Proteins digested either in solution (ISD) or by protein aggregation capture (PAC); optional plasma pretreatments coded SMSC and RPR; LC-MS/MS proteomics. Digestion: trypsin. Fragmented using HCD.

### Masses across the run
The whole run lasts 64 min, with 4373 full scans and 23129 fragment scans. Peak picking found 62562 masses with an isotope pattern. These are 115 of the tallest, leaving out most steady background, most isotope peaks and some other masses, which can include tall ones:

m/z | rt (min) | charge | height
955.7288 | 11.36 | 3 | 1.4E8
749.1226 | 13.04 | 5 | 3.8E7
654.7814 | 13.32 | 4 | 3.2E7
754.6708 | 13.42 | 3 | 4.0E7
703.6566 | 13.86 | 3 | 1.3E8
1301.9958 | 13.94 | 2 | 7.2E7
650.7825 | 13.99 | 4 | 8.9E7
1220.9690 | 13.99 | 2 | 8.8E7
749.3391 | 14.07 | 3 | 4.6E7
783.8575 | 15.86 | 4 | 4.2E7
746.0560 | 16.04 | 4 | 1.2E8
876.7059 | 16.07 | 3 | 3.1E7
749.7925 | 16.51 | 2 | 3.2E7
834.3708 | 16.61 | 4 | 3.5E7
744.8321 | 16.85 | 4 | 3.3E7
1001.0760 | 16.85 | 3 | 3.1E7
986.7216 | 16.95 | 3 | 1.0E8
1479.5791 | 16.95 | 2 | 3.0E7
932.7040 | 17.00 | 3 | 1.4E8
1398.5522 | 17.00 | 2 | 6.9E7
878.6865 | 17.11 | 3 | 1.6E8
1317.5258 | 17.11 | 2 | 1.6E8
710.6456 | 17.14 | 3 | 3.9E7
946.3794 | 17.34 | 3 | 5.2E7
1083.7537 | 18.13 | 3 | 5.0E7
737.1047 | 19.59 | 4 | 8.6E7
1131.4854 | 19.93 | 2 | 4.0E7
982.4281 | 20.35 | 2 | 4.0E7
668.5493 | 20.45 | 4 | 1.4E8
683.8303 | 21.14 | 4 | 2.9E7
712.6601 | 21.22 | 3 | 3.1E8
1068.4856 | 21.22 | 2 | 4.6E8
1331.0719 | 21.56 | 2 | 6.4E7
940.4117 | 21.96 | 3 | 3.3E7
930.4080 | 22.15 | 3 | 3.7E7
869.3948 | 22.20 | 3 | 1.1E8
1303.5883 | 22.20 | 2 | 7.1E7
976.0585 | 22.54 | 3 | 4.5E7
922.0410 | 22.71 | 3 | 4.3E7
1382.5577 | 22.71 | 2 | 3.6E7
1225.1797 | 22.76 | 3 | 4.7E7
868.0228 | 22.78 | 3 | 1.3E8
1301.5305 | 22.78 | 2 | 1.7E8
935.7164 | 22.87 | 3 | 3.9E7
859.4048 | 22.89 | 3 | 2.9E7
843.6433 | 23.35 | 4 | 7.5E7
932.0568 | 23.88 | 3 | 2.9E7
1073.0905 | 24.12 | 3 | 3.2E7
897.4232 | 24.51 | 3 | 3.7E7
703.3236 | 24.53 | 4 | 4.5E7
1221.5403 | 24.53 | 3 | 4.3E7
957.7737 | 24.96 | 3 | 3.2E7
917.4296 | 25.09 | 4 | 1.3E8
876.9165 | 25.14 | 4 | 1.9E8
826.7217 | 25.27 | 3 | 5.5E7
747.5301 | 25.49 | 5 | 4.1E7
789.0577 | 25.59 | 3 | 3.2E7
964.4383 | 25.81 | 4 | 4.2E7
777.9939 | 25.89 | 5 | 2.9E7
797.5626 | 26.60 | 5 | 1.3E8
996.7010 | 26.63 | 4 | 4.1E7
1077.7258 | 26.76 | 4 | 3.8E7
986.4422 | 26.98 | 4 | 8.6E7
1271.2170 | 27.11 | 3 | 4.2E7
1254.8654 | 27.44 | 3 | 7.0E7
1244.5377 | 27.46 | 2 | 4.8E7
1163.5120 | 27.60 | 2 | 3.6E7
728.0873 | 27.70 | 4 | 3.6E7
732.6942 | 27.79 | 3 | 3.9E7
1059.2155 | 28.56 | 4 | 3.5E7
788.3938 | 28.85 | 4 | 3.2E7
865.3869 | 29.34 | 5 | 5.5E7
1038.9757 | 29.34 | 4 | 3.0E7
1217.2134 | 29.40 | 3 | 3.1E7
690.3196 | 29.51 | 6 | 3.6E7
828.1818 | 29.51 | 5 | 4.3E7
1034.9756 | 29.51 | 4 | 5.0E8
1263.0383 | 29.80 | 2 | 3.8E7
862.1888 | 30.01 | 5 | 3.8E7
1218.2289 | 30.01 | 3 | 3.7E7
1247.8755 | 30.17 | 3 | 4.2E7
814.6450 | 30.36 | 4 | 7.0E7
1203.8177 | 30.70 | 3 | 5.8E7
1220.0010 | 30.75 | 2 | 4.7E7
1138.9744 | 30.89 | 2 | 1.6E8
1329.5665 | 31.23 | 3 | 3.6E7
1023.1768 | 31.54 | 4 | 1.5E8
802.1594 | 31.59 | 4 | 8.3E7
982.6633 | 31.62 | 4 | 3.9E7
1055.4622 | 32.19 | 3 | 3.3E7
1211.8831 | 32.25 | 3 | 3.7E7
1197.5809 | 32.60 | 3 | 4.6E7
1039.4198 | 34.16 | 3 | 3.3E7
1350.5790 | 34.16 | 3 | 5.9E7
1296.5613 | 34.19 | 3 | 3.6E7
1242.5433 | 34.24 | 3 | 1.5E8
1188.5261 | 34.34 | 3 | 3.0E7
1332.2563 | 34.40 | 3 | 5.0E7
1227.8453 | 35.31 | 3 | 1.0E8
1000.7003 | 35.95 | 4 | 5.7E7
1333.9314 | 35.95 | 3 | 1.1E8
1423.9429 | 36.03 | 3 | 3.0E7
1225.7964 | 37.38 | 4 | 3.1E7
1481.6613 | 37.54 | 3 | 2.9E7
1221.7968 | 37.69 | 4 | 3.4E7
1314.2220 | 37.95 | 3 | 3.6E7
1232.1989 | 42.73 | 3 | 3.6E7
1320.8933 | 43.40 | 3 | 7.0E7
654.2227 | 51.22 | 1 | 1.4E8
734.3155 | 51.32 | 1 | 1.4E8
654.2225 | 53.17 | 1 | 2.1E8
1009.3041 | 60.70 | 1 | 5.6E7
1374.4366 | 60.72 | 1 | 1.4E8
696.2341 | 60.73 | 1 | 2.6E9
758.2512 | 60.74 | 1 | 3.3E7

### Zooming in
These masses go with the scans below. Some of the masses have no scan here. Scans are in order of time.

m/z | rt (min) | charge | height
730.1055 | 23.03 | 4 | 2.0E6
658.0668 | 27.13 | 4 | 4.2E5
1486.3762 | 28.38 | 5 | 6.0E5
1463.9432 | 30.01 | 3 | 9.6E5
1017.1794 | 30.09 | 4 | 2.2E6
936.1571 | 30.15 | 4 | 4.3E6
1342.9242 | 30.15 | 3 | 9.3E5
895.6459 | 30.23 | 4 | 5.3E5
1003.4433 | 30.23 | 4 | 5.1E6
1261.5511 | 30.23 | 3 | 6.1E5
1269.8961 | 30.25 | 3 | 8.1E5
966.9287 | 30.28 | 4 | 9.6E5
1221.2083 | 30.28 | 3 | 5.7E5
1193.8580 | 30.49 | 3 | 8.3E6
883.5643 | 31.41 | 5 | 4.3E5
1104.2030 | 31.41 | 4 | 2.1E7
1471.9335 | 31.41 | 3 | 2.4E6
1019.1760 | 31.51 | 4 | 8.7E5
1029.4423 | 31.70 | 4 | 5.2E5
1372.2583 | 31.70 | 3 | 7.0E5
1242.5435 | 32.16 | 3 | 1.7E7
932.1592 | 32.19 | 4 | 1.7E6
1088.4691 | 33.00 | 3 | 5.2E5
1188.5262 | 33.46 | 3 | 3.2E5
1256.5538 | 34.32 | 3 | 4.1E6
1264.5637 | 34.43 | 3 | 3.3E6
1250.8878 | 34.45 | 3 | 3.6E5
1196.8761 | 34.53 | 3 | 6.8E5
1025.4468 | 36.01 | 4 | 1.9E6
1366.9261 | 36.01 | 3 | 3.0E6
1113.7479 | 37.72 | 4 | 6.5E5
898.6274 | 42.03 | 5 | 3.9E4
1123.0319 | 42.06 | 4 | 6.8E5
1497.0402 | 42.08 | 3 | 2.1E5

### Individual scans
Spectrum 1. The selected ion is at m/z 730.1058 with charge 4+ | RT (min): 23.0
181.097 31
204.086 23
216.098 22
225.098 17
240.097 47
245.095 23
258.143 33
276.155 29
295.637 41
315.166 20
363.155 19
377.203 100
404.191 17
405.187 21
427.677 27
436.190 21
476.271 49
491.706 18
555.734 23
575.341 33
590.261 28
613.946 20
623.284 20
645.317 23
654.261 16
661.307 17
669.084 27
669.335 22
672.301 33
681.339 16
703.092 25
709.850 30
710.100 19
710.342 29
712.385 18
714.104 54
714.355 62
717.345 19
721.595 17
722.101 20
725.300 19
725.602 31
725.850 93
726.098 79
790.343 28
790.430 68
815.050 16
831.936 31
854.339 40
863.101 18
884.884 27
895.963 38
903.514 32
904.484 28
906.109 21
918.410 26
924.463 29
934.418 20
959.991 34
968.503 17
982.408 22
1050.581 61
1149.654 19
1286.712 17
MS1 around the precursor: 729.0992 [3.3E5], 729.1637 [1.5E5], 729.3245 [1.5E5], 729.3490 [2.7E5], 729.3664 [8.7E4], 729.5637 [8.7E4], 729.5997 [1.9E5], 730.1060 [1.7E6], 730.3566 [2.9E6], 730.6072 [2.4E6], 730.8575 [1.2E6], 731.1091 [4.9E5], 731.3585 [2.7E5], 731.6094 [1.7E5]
Putative peptide: M(ox)PSHQGAEQQQQQHHVFISQVVTEK (confidence 99%)
Peak identities:
181.097	b2-CH4SO
216.098	SQ internal
225.098	SH internal
245.095	b2
258.143	y2-H2O
276.155	y2
315.166	SQV internal
363.155	b7(2+)
377.203	y3
405.187	b4-CH4SO
427.677	b8(2+)
476.271	y4
491.706	b9(2+)
555.734	b10(2+)
575.341	y5
590.261	b15(3+)
623.284	b16(3+)
654.261	b6
661.307	b7-CH4SO
669.084	y23(4+)
669.335	y23(4+)+i
672.301	b17(3+)
712.385	y12(2+)
714.104	p-CH4SO(4+)
714.355	p-CH4SO(4+)+i
725.300	b7
725.602	p-H2O(4+)
725.850	p-NH3(4+)
726.098	p-NH3(4+)+i
790.343	b8-CH4SO
790.430	y7
831.936	y14-NH3(2+)
854.339	b8
884.884	b15(2+)
895.963	y15-NH3(2+)
903.514	y8
904.484	y15(2+)
918.410	b9-CH4SO
934.418	b16(2+)
959.991	y16-NH3(2+)
968.503	y16(2+)
982.408	b9
1050.581	y9
1149.654	y10
1286.712	y11

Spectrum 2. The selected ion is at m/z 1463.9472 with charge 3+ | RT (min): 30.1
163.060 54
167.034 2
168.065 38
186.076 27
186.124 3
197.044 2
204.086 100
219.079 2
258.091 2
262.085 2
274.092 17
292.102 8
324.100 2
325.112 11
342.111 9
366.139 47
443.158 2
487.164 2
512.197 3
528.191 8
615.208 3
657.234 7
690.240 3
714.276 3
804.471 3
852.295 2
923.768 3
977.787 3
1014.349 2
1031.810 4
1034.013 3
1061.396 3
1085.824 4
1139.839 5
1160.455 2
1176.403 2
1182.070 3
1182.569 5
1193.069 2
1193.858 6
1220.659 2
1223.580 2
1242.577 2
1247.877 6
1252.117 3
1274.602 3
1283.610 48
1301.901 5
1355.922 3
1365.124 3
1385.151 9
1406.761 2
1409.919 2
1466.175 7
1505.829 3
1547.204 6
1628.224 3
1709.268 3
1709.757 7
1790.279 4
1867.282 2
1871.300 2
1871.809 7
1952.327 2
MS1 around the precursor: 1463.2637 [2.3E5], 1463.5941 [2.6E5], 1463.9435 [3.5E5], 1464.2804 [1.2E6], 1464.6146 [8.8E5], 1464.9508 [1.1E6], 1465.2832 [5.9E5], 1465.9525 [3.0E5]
Putative peptide: LAGKPTHVNVSVVM(ox)AEVDGTC(cam)Y, glycosylated (about 2027 Da of glycan, composition uncertain) (confidence 90%)
Peak identities:
168.065	oxonium HexNAc-2H2O
186.076	oxonium HexNAc-H2O
186.124	GK internal
204.086	oxonium HexNAc
219.079	M(ox)A internal
262.085	TC(cam) internal
324.100	y2-H2O
342.111	y2
366.139	oxonium HexHexNAc
443.158	y3
528.191	oxonium Hex2HexNAc
615.208	y5
714.276	y6
804.471	b8
923.768	Y2(3+)
977.787	Y3(3+)
1031.810	Y4(3+)
1061.396	y9
1085.824	Y5(3+)
1160.455	y10
1182.070	Y0(2+)
1182.569	Y0(2+)+i
1283.610	Y1(2+)
1385.151	Y2(2+)
1466.175	Y3(2+)
1547.204	Y4(2+)
1628.224	Y5(2+)

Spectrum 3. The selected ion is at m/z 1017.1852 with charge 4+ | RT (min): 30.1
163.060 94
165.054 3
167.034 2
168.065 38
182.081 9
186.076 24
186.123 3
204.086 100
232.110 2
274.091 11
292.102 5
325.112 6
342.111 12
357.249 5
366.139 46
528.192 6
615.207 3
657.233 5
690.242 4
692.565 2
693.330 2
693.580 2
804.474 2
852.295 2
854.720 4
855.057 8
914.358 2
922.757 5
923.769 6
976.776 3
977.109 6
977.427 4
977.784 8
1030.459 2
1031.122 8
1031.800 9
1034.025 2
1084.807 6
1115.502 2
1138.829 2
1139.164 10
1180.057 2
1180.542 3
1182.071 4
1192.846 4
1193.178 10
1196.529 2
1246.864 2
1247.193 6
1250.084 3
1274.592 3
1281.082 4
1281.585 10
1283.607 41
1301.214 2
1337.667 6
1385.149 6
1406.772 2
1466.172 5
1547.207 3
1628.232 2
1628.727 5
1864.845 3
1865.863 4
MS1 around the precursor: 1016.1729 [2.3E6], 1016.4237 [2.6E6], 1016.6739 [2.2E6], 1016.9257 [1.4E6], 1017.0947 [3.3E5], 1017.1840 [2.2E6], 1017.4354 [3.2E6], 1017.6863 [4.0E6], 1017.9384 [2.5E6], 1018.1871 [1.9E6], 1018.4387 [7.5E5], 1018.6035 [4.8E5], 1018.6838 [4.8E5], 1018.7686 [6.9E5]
Putative peptide: LAGKPTHVNVSVVM(ox)AEVDGTC(cam)Y plus an N-glycan near 1703 Da; its composition is open (confidence 90%)
Peak identities:
168.065	oxonium HexNAc-2H2O
182.081	y1
186.076	oxonium HexNAc-H2O
186.123	GK internal
204.086	oxonium HexNAc
342.111	y2
366.139	oxonium HexHexNAc
528.192	oxonium Hex2HexNAc
615.207	y5
804.474	b8
914.358	y8
923.769	Y2(3+)
977.784	Y3(3+)
1031.800	Y4(3+)
1182.071	Y0(2+)
1283.607	Y1(2+)
1385.149	Y2(2+)
1466.172	Y3(2+)
1547.207	Y4(2+)
1628.232	Y5(2+)
1628.727	Y5(2+)+i

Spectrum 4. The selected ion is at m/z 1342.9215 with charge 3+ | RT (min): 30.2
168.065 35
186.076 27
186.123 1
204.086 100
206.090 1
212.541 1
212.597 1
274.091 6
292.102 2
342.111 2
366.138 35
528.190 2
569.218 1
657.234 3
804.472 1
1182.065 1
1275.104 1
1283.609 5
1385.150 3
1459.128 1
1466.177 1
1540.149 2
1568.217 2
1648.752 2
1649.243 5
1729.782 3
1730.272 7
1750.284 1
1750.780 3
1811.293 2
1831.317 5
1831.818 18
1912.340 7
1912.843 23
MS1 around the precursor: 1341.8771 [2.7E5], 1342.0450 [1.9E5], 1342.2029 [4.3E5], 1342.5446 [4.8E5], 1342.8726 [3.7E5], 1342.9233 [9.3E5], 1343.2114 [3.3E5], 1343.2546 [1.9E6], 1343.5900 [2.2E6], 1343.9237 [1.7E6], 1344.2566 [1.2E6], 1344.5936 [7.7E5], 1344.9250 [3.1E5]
Putative peptide: unknown

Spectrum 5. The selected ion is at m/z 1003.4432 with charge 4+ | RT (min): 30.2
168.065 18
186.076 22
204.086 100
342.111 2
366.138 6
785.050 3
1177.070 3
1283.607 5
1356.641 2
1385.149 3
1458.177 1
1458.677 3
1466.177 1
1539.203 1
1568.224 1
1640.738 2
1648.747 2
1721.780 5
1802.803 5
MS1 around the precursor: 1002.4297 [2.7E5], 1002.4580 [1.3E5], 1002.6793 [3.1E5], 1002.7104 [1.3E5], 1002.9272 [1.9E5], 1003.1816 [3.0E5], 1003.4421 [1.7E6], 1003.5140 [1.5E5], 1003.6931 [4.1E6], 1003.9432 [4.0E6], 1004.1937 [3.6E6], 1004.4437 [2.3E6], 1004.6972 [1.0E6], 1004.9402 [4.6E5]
Putative peptide: unknown

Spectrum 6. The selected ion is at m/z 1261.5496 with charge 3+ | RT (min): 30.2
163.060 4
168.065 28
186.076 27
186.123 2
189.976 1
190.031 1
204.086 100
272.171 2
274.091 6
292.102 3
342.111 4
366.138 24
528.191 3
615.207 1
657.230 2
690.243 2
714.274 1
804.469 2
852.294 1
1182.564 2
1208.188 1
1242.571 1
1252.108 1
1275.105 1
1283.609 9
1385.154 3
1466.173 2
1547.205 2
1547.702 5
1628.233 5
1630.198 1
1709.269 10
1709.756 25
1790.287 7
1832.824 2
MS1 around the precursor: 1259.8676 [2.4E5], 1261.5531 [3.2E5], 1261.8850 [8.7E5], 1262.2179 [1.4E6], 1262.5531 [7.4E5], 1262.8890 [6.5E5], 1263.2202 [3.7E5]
Putative peptide: none found

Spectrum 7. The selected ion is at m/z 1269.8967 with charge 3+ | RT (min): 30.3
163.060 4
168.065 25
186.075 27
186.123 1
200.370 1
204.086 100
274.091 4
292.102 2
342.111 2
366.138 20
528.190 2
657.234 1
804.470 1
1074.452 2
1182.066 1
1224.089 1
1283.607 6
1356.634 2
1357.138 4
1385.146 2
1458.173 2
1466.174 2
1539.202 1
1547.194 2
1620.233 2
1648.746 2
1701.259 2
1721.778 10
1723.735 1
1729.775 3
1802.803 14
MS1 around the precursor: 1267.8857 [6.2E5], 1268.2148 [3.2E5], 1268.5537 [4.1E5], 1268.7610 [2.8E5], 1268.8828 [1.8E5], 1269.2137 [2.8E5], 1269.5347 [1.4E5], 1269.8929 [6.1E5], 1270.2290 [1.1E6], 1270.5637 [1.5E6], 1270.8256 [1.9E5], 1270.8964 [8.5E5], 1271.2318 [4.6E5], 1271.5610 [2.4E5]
Putative peptide: no confident match

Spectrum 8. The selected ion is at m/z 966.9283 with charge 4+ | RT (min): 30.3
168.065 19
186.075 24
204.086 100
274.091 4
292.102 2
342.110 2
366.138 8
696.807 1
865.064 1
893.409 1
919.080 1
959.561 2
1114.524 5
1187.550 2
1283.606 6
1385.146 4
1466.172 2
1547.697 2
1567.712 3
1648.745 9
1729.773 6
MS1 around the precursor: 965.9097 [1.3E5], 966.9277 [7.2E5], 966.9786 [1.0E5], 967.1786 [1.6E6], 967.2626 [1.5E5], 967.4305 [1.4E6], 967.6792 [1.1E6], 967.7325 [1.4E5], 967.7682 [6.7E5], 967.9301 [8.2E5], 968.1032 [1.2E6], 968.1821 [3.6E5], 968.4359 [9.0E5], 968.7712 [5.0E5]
Putative peptide: no reliable match

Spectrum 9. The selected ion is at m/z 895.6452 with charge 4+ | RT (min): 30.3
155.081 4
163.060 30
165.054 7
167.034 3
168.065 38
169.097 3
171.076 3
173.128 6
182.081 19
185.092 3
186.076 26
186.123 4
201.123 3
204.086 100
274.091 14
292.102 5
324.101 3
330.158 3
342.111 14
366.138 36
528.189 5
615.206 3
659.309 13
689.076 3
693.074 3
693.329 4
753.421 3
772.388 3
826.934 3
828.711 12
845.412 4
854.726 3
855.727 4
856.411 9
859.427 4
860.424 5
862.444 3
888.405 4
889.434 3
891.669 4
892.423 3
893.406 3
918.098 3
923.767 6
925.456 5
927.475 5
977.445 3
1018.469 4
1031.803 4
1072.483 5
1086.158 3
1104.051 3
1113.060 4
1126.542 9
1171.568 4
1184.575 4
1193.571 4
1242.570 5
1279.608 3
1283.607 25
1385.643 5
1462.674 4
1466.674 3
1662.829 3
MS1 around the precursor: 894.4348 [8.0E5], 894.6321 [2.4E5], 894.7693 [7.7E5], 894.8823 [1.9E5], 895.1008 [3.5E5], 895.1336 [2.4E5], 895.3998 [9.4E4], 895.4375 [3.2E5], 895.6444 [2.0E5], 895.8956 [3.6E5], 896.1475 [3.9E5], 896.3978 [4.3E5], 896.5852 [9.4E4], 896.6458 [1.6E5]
Putative peptide: unassigned

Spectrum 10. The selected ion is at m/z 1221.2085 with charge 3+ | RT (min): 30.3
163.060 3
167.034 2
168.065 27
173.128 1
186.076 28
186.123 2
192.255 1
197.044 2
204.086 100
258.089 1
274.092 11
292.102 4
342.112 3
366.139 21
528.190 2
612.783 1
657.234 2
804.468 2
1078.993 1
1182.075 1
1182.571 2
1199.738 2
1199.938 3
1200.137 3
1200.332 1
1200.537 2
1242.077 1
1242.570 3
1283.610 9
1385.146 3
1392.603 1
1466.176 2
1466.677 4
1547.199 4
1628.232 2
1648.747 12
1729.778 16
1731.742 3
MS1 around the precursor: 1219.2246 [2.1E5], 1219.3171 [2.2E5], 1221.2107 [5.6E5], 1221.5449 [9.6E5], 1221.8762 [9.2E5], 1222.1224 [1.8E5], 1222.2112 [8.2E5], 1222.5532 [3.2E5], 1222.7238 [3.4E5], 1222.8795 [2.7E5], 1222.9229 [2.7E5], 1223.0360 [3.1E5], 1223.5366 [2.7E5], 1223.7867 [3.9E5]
Putative peptide: no peptide assigned

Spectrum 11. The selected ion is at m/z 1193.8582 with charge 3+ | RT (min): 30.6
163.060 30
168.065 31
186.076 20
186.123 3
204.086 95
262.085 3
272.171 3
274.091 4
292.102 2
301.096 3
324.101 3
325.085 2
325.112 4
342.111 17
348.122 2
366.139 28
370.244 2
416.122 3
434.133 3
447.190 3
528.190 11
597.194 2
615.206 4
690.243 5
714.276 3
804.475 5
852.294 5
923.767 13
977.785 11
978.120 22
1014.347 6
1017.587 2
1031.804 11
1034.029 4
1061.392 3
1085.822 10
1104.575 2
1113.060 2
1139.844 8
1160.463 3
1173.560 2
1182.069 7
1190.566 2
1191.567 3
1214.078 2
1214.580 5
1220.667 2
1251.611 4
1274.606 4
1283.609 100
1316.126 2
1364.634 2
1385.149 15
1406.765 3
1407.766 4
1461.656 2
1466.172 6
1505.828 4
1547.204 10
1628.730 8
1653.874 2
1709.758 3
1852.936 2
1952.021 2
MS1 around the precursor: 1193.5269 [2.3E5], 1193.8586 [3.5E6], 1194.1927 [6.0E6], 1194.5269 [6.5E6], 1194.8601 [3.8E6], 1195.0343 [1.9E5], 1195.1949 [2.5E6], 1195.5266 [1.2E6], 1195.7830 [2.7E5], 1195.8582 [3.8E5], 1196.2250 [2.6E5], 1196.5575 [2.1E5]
Putative peptide: LAGKPTHVNVSVVM(ox)AEVDGTC(cam)Y, glycosylated (about 1216 Da of glycan, composition uncertain) (confidence 90%)
Peak identities:
168.065	oxonium HexNAc-2H2O
186.076	oxonium HexNAc-H2O
186.123	GK internal
204.086	oxonium HexNAc
262.085	TC(cam) internal
324.101	y2-H2O
342.111	y2
348.122	M(ox)AE internal
366.139	oxonium HexHexNAc
370.244	b4
434.133	DGTC(cam) internal
447.190	VM(ox)AE internal
528.190	oxonium Hex2HexNAc
597.194	y5-H2O
615.206	y5
714.276	y6
804.475	b8
923.767	Y2(3+)
977.785	Y3(3+)
978.120	Y3(3+)+i
1017.587	b10
1031.804	Y4(3+)
1061.392	y9
1085.822	Y5(3+)
1160.463	y10
1182.069	Y0(2+)
1283.609	Y1(2+)
1385.149	Y2(2+)
1466.172	Y3(2+)
1547.204	Y4(2+)

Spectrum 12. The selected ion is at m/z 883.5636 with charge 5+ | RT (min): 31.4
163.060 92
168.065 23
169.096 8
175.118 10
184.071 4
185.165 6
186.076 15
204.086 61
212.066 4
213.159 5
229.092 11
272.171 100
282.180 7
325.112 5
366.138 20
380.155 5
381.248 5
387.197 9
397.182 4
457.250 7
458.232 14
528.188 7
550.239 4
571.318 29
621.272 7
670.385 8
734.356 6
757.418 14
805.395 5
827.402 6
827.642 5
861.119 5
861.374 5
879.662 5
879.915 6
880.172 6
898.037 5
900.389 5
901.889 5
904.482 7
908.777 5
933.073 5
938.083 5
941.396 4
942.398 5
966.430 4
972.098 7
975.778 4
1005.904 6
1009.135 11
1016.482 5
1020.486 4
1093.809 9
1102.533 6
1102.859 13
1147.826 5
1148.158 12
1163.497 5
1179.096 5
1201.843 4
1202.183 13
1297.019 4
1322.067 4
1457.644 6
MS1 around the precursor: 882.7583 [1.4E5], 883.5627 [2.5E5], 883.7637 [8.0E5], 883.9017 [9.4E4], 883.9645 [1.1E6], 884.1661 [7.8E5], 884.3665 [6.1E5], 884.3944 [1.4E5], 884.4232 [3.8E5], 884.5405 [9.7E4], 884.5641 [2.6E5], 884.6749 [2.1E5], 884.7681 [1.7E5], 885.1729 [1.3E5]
Putative peptide: HNN(HexNAc2Hex8)DTQHIWESDSNEFSVIADPR (confidence 90%)
Peak identities:
168.065	oxonium HexNAc-2H2O
175.118	y1
185.165	VI-CO internal
186.076	oxonium HexNAc-H2O
204.086	oxonium HexNAc
213.159	VI internal
229.092	NN internal
272.171	y2
366.138	oxonium HexHexNAc
387.197	y3
458.232	y4
528.188	oxonium Hex2HexNAc
571.318	y5
670.385	y6
757.418	y7
861.119	Y4(4+)
861.374	Y4(4+)+i
904.482	y8
972.098	Y1(3+)
1093.809	Y3(3+)
1147.826	Y4(3+)
1148.158	Y4(3+)+i
1201.843	Y5(3+)
1202.183	Y5(3+)+i
1457.644	Y1(2+)

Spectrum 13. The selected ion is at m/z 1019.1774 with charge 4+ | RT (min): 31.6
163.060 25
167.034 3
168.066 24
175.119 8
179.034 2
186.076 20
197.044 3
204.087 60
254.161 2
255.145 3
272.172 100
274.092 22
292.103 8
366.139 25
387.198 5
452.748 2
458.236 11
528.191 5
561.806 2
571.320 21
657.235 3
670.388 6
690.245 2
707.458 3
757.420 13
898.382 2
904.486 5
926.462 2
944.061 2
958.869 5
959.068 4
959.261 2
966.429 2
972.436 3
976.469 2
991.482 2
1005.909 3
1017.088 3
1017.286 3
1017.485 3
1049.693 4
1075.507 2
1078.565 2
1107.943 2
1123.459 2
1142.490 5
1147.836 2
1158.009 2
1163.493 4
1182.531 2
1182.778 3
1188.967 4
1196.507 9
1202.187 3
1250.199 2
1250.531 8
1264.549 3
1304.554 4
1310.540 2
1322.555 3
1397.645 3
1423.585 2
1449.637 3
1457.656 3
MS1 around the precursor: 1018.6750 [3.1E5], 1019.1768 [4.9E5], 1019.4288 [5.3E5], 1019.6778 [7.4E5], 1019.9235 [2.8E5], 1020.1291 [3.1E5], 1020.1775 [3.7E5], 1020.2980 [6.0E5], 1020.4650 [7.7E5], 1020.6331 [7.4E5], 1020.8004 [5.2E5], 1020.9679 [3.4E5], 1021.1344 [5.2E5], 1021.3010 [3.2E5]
Putative peptide: HNNDTQHIWESDSNEFSVIADPR with an N-glycan of about 1362 Da, composition not settled (confidence 90%)
Peak identities:
168.066	oxonium HexNAc-2H2O
175.119	y1
186.076	oxonium HexNAc-H2O
204.087	oxonium HexNAc
254.161	y2-H2O
255.145	y2-NH3
272.172	y2
366.139	oxonium HexHexNAc
387.198	y3
452.748	y8(2+)
458.236	y4
528.191	oxonium Hex2HexNAc
571.320	y5
670.388	y6
757.420	y7
904.486	y8
1147.836	Y4(3+)
1457.656	Y1(2+)

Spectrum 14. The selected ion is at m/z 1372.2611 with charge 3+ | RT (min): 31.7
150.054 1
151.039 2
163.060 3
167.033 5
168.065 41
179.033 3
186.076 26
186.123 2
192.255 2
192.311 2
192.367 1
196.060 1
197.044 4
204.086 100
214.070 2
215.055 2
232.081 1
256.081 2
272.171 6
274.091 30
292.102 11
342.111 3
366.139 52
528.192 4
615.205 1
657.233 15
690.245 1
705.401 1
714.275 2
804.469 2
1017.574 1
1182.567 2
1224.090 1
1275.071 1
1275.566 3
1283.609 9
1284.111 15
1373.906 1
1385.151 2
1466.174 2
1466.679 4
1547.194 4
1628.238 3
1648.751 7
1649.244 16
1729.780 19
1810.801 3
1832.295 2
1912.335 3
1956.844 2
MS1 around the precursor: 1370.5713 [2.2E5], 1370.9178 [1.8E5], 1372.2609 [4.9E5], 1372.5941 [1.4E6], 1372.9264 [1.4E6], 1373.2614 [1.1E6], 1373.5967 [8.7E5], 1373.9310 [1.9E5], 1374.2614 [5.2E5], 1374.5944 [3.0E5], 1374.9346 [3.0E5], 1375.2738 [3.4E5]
Putative peptide: LAGKPTHVN(HexNAc4Hex4NeuAc1)VSVVM(ox)AEVDGTC(cam)Y (confidence 90%)
Peak identities:
168.065	oxonium HexNAc-2H2O
186.076	oxonium HexNAc-H2O
186.123	GK internal
204.086	oxonium HexNAc
274.091	oxonium NeuAc-H2O
292.102	oxonium NeuAc
342.111	y2
366.139	oxonium HexHexNAc
528.192	oxonium Hex2HexNAc
615.205	y5
657.233	oxonium HexHexNAcNeuAc
705.401	b7
714.275	y6
804.469	b8
1017.574	b10
1283.609	Y1(2+)
1284.111	Y1(2+)+i
1385.151	Y2(2+)
1466.174	Y3(2+)
1466.679	Y3(2+)+i
1547.194	Y4(2+)

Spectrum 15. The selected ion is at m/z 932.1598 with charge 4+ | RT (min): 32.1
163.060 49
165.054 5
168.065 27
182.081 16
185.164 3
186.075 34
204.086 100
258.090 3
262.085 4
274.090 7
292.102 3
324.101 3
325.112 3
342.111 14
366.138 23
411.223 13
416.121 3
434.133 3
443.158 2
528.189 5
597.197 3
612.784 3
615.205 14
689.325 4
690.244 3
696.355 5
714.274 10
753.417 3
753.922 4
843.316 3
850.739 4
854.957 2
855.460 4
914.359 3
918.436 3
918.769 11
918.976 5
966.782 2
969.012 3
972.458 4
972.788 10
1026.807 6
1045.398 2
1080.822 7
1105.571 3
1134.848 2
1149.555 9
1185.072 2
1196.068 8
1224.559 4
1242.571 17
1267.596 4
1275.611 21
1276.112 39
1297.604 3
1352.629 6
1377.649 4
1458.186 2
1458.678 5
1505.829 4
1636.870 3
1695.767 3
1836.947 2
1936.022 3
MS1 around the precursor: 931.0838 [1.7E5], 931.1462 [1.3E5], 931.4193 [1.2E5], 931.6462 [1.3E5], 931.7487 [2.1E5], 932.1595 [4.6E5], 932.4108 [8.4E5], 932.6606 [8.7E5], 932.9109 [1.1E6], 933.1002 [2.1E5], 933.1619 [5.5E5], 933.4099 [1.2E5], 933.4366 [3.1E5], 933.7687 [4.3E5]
Putative peptide: LAGKPTHVNVSVVMAEVDGTC(cam)Y plus an N-glycan near 1378 Da; its composition is open (confidence 90%)
Peak identities:
168.065	oxonium HexNAc-2H2O
182.081	y1
186.075	oxonium HexNAc-H2O
204.086	oxonium HexNAc
262.085	TC(cam) internal
324.101	y2-H2O
342.111	y2
366.138	oxonium HexHexNAc
434.133	DGTC(cam) internal
443.158	y3
528.189	oxonium Hex2HexNAc
597.197	y5-H2O
615.205	y5
714.274	y6
843.316	y7
850.739	Y1(3+)
914.359	y8
918.436	Y2(3+)
972.458	Y3(3+)
972.788	Y3(3+)+i
1045.398	y9
1275.611	Y1(2+)
1276.112	Y1(2+)+i
1458.186	Y3(2+)
1458.678	Y3(2+)+i

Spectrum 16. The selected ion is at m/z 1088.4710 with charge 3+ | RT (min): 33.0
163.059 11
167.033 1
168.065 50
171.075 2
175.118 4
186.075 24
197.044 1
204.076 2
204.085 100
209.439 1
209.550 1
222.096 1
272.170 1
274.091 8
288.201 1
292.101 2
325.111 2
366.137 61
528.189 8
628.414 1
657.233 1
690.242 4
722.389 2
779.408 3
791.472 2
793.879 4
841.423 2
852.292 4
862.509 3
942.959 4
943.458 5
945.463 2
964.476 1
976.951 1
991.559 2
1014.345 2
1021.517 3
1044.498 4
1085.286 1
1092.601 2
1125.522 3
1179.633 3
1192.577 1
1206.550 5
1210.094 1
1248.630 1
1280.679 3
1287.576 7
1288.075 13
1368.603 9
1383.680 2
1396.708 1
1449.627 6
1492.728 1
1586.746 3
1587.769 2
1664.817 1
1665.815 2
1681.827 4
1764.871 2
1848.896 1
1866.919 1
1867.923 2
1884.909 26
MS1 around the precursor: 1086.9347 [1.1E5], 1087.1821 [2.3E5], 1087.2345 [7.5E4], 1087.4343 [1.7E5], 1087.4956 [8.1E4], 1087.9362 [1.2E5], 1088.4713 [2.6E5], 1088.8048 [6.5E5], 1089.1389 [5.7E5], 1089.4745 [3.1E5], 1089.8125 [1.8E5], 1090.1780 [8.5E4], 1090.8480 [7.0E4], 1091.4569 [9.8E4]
Putative peptide: TANDTSTEAYNLLLR plus an N-glycan near 1582 Da; its composition is open (confidence 90%)
Peak identities:
168.065	oxonium HexNAc-2H2O
175.118	y1
186.075	oxonium HexNAc-H2O
204.085	oxonium HexNAc
288.201	y2
366.137	oxonium HexHexNAc
528.189	oxonium Hex2HexNAc
628.414	y5
791.472	y6
841.423	Y0(2+)
862.509	y7
942.959	Y1(2+)
943.458	Y1(2+)+i
991.559	y8
1044.498	Y2(2+)
1092.601	y9
1125.522	Y3(2+)
1179.633	y10
1206.550	Y4(2+)
1280.679	y11
1287.576	Y5(2+)
1288.075	Y5(2+)+i
1492.728	y13-NH3
1681.827	Y0
1884.909	Y1

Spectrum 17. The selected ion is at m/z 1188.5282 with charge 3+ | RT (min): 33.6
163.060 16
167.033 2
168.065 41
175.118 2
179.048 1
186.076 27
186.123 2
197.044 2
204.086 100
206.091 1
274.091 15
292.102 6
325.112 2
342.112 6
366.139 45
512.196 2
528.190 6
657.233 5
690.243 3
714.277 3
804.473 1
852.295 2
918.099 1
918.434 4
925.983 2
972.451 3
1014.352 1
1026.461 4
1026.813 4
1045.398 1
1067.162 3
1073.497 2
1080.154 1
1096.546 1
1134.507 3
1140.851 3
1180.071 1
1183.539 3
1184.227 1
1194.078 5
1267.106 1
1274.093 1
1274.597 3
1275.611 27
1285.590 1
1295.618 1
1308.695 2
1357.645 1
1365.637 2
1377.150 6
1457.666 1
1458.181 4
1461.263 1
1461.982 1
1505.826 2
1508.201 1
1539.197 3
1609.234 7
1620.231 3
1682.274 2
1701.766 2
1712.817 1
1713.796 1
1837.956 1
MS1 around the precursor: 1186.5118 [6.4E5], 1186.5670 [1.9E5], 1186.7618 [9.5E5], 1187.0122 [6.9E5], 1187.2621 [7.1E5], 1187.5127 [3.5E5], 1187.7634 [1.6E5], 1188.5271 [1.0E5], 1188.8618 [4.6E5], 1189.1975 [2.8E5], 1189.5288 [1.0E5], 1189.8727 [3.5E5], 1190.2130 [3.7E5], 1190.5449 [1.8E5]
Putative peptide: no peptide assigned

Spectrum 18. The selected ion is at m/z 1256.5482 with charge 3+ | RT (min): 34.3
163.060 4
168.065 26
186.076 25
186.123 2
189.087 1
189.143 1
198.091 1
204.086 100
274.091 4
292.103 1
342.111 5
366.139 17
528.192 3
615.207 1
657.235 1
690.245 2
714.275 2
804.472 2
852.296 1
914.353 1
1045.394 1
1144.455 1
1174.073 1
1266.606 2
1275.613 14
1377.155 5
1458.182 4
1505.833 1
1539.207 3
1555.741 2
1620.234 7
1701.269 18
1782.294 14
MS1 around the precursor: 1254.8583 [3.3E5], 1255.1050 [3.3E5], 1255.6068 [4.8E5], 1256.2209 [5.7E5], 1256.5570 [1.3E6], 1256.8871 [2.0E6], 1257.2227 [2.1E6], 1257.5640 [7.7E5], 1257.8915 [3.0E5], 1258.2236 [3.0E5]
Putative peptide: LAGKPTHVNVSVVMAEVDGTC(cam)Y carrying about 1419 Da of N-glycan of unsettled composition, taking the precursor as the M+1 isotope peak (confidence 90%)
Peak identities:
168.065	oxonium HexNAc-2H2O
186.076	oxonium HexNAc-H2O
186.123	GK internal
204.086	oxonium HexNAc
342.111	y2
366.139	oxonium HexHexNAc
528.192	oxonium Hex2HexNAc
615.207	y5
714.275	y6
804.472	b8
914.353	y8
1045.394	y9
1144.455	y10
1174.073	Y0(2+)
1275.613	Y1(2+)
1377.155	Y2(2+)
1458.182	Y3(2+)
1539.207	Y4(2+)
1620.234	Y5(2+)

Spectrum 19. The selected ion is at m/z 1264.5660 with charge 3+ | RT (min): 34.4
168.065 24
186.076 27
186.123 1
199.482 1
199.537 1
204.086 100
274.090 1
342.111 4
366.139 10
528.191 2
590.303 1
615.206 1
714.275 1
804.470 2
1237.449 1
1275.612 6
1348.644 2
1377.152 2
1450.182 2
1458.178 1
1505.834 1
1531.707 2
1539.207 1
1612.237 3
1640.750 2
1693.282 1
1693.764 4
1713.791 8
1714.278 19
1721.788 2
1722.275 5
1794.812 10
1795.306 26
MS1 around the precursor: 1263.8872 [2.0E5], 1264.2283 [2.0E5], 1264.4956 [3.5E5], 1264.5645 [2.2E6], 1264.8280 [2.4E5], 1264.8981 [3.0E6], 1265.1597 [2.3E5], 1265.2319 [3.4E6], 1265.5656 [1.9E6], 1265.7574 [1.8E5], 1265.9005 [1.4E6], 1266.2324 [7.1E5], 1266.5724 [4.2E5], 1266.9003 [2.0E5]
Putative peptide: none found

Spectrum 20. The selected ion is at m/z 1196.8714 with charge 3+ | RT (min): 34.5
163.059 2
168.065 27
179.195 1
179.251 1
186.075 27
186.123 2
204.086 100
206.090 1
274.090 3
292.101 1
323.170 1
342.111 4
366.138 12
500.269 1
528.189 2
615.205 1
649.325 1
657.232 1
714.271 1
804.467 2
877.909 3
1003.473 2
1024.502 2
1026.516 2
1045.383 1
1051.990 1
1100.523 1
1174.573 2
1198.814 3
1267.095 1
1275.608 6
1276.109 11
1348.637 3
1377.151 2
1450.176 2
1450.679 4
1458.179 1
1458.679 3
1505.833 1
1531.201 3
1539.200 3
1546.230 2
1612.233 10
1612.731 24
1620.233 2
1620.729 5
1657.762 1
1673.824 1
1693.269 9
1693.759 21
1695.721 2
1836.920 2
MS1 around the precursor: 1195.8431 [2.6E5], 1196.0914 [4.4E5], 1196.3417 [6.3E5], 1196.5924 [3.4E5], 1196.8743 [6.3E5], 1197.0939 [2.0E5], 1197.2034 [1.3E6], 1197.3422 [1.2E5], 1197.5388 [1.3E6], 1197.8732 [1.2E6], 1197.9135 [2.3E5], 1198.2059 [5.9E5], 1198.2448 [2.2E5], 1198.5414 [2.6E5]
Putative peptide: LAGKPTHVNVSVVMAEVDGTC(cam)Y plus an N-glycan near 1241 Da; its composition is open (confidence 90%)
Peak identities:
168.065	oxonium HexNAc-2H2O
186.075	oxonium HexNAc-H2O
186.123	GK internal
204.086	oxonium HexNAc
342.111	y2
366.138	oxonium HexHexNAc
528.189	oxonium Hex2HexNAc
615.205	y5
714.271	y6
804.467	b8
1045.383	y9
1275.608	Y1(2+)
1276.109	Y1(2+)+i
1348.637	Y1+Fuc(2+)
1377.151	Y2(2+)
1450.176	Y2+Fuc(2+)
1450.679	Y2+Fuc(2+)+i
1458.179	Y3(2+)
1458.679	Y3(2+)+i
1539.200	Y4(2+)
1620.233	Y5(2+)
1620.729	Y5(2+)+i

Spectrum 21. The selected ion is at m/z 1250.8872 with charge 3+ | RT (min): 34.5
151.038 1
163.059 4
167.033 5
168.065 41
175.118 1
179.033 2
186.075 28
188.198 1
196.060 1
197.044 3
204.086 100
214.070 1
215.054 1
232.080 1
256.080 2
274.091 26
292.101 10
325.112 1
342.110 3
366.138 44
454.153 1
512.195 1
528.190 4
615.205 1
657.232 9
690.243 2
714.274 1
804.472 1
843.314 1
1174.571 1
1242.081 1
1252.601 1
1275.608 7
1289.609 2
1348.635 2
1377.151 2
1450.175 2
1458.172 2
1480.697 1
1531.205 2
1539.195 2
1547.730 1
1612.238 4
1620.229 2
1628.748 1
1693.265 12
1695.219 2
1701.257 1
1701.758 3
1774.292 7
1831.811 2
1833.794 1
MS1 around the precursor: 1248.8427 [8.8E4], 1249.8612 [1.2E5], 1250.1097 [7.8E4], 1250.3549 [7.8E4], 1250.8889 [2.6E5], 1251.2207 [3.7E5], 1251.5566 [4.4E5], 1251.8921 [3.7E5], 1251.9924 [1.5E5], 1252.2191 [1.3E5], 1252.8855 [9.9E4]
Putative peptide: LAGKPTHVNVSVVMAEVDGTC(cam)Y, glycosylated (about 1404 Da of glycan, composition uncertain) (confidence 90%)
Peak identities:
168.065	oxonium HexNAc-2H2O
186.075	oxonium HexNAc-H2O
204.086	oxonium HexNAc
342.110	y2
366.138	oxonium HexHexNAc
512.195	oxonium HexHexNAcFuc
528.190	oxonium Hex2HexNAc
615.205	y5
714.274	y6
804.472	b8
843.314	y7
1275.608	Y1(2+)
1348.635	Y1+Fuc(2+)
1377.151	Y2(2+)
1450.175	Y2+Fuc(2+)
1458.172	Y3(2+)
1539.195	Y4(2+)
1620.229	Y5(2+)

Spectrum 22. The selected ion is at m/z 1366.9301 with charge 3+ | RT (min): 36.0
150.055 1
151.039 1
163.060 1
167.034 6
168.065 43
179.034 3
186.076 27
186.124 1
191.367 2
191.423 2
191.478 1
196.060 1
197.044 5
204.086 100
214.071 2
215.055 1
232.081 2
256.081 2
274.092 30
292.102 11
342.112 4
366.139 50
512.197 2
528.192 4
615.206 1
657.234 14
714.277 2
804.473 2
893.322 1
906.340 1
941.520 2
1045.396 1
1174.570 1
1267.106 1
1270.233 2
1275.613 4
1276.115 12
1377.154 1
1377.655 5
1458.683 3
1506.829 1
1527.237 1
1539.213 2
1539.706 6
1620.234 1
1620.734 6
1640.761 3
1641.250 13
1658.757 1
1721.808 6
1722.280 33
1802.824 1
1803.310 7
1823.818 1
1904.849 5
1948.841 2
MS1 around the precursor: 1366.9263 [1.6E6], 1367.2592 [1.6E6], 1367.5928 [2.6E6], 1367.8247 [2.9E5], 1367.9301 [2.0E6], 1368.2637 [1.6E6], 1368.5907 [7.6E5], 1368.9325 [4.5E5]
Putative peptide: LAGKPTHVNVSVVMAEVDGTC(cam)Y carrying about 1752 Da of N-glycan of unsettled composition (confidence 90%)
Peak identities:
168.065	oxonium HexNAc-2H2O
186.076	oxonium HexNAc-H2O
186.124	GK internal
204.086	oxonium HexNAc
274.092	oxonium NeuAc-H2O
292.102	oxonium NeuAc
342.112	y2
366.139	oxonium HexHexNAc
528.192	oxonium Hex2HexNAc
615.206	y5
657.234	oxonium HexHexNAcNeuAc
714.277	y6
804.473	b8
1045.396	y9
1275.613	Y1(2+)
1276.115	Y1(2+)+i
1377.154	Y2(2+)
1377.655	Y2(2+)+i
1539.213	Y4(2+)
1539.706	Y4(2+)+i
1620.234	Y5(2+)

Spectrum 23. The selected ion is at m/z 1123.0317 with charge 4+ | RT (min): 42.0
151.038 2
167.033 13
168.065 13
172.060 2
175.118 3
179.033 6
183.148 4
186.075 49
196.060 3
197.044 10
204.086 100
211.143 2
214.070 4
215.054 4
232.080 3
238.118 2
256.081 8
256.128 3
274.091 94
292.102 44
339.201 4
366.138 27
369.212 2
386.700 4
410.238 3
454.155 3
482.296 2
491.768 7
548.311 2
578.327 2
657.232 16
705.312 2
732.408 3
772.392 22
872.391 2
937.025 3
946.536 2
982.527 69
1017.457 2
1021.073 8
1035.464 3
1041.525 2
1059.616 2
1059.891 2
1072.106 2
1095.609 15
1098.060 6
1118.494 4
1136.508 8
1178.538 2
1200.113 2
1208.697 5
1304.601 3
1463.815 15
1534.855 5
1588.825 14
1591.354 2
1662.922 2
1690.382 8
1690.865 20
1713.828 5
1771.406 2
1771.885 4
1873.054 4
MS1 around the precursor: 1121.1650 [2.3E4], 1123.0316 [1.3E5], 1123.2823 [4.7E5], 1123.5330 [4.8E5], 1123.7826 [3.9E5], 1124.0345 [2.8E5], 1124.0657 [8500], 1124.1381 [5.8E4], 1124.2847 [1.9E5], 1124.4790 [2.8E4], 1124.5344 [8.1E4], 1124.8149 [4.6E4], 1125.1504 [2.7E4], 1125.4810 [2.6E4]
Putative peptide: IEETTMTTQTPAPIQAPSAILPLPGQSVER with O-linked sugar of composition HexNAc2Hex2NeuAc2 (+1312.455 Da) (unlocalised) (confidence 90%)
Peak identities:
168.065	oxonium HexNAc-2H2O
175.118	y1
183.148	PI-CO internal
186.075	oxonium HexNAc-H2O
204.086	oxonium HexNAc
211.143	PI internal
238.118	APS-H2O internal
256.128	APS internal
274.091	oxonium NeuAc-H2O
292.102	oxonium NeuAc
339.201	PIQ internal
366.138	oxonium HexHexNAc
369.212	PSAI internal
386.700	y7(2+)
410.238	APIQ internal
482.296	PSAIL internal
491.768	y9(2+)
548.311	y10(2+)
578.327	PAPIQA internal
657.232	oxonium HexHexNAcNeuAc
705.312	b6
732.408	y14(2+)
772.392	y7
937.025	y18(2+)
982.527	y9
1017.457	b9-H2O
1021.073	y20(2+)
1035.464	b9
1095.609	y10
1118.494	b10-H2O
1136.508	b10
1208.697	y11
1304.601	b12
1463.815	y14
1534.855	y15
1588.825	Y0(2+)
1662.922	y16
1713.828	b16
1873.054	y18

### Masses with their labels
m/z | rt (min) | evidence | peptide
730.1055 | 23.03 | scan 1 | M(ox)PSHQGAEQQQQQHHVFISQVVTEK
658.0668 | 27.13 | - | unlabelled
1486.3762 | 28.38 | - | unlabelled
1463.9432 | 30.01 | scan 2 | LAGKPTHVNVSVVM(ox)AEVDGTC(cam)Y with an N-glycan of about 2027 Da, composition not settled
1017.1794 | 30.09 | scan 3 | LAGKPTHVNVSVVM(ox)AEVDGTC(cam)Y, glycosylated (about 1703 Da of glycan, composition uncertain)
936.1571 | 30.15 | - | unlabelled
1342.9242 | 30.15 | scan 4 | unlabelled
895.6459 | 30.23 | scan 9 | unlabelled
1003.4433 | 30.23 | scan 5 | unlabelled
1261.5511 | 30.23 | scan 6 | unlabelled
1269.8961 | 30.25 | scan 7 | unlabelled
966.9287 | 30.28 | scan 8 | unlabelled
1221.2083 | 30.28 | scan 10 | unlabelled
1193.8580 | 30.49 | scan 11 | LAGKPTHVNVSVVM(ox)AEVDGTC(cam)Y, glycosylated (about 1216 Da of glycan, composition uncertain)
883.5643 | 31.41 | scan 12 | HNN(HexNAc2Hex8)DTQHIWESDSNEFSVIADPR
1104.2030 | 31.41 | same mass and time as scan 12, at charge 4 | HNN(HexNAc2Hex8)DTQHIWESDSNEFSVIADPR
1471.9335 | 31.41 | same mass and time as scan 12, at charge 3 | HNN(HexNAc2Hex8)DTQHIWESDSNEFSVIADPR
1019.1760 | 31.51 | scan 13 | HNNDTQHIWESDSNEFSVIADPR plus an N-glycan near 1362 Da; its composition is open
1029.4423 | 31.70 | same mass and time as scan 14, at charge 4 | LAGKPTHVN(HexNAc4Hex4NeuAc1)VSVVM(ox)AEVDGTC(cam)Y
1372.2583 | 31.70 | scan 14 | LAGKPTHVN(HexNAc4Hex4NeuAc1)VSVVM(ox)AEVDGTC(cam)Y
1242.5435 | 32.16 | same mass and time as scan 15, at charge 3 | LAGKPTHVNVSVVMAEVDGTC(cam)Y with an N-glycan of about 1378 Da, composition not settled
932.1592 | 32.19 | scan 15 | LAGKPTHVNVSVVMAEVDGTC(cam)Y, glycosylated (about 1378 Da of glycan, composition uncertain)
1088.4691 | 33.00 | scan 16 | TANDTSTEAYNLLLR with an N-glycan of about 1582 Da, composition not settled
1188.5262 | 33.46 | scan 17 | unlabelled
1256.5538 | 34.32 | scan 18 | LAGKPTHVNVSVVMAEVDGTC(cam)Y plus an N-glycan near 1419 Da; its composition is open, taking the precursor as the M+1 isotope peak
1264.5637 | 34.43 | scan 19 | unlabelled
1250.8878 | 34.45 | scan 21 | LAGKPTHVNVSVVMAEVDGTC(cam)Y with an N-glycan of about 1404 Da, composition not settled
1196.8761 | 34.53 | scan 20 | LAGKPTHVNVSVVMAEVDGTC(cam)Y, glycosylated (about 1241 Da of glycan, composition uncertain)
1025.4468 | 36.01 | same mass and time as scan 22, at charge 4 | LAGKPTHVNVSVVMAEVDGTC(cam)Y, glycosylated (about 1752 Da of glycan, composition uncertain)
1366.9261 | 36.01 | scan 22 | LAGKPTHVNVSVVMAEVDGTC(cam)Y with an N-glycan of about 1752 Da, composition not settled
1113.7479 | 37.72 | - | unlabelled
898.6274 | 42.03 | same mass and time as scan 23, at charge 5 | IEETTMTTQTPAPIQAPSAILPLPGQSVER and O-linked sugar of composition HexNAc2Hex2NeuAc2 (+1312.455 Da), position not fixed by the fragments
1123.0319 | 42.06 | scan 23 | IEETTMTTQTPAPIQAPSAILPLPGQSVER plus O-linked sugar of composition HexNAc2Hex2NeuAc2 (+1312.455 Da), site not determined
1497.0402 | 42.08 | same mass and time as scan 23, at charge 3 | IEETTMTTQTPAPIQAPSAILPLPGQSVER with O-linked sugar of composition HexNAc2Hex2NeuAc2 (+1312.455 Da); the site is not settled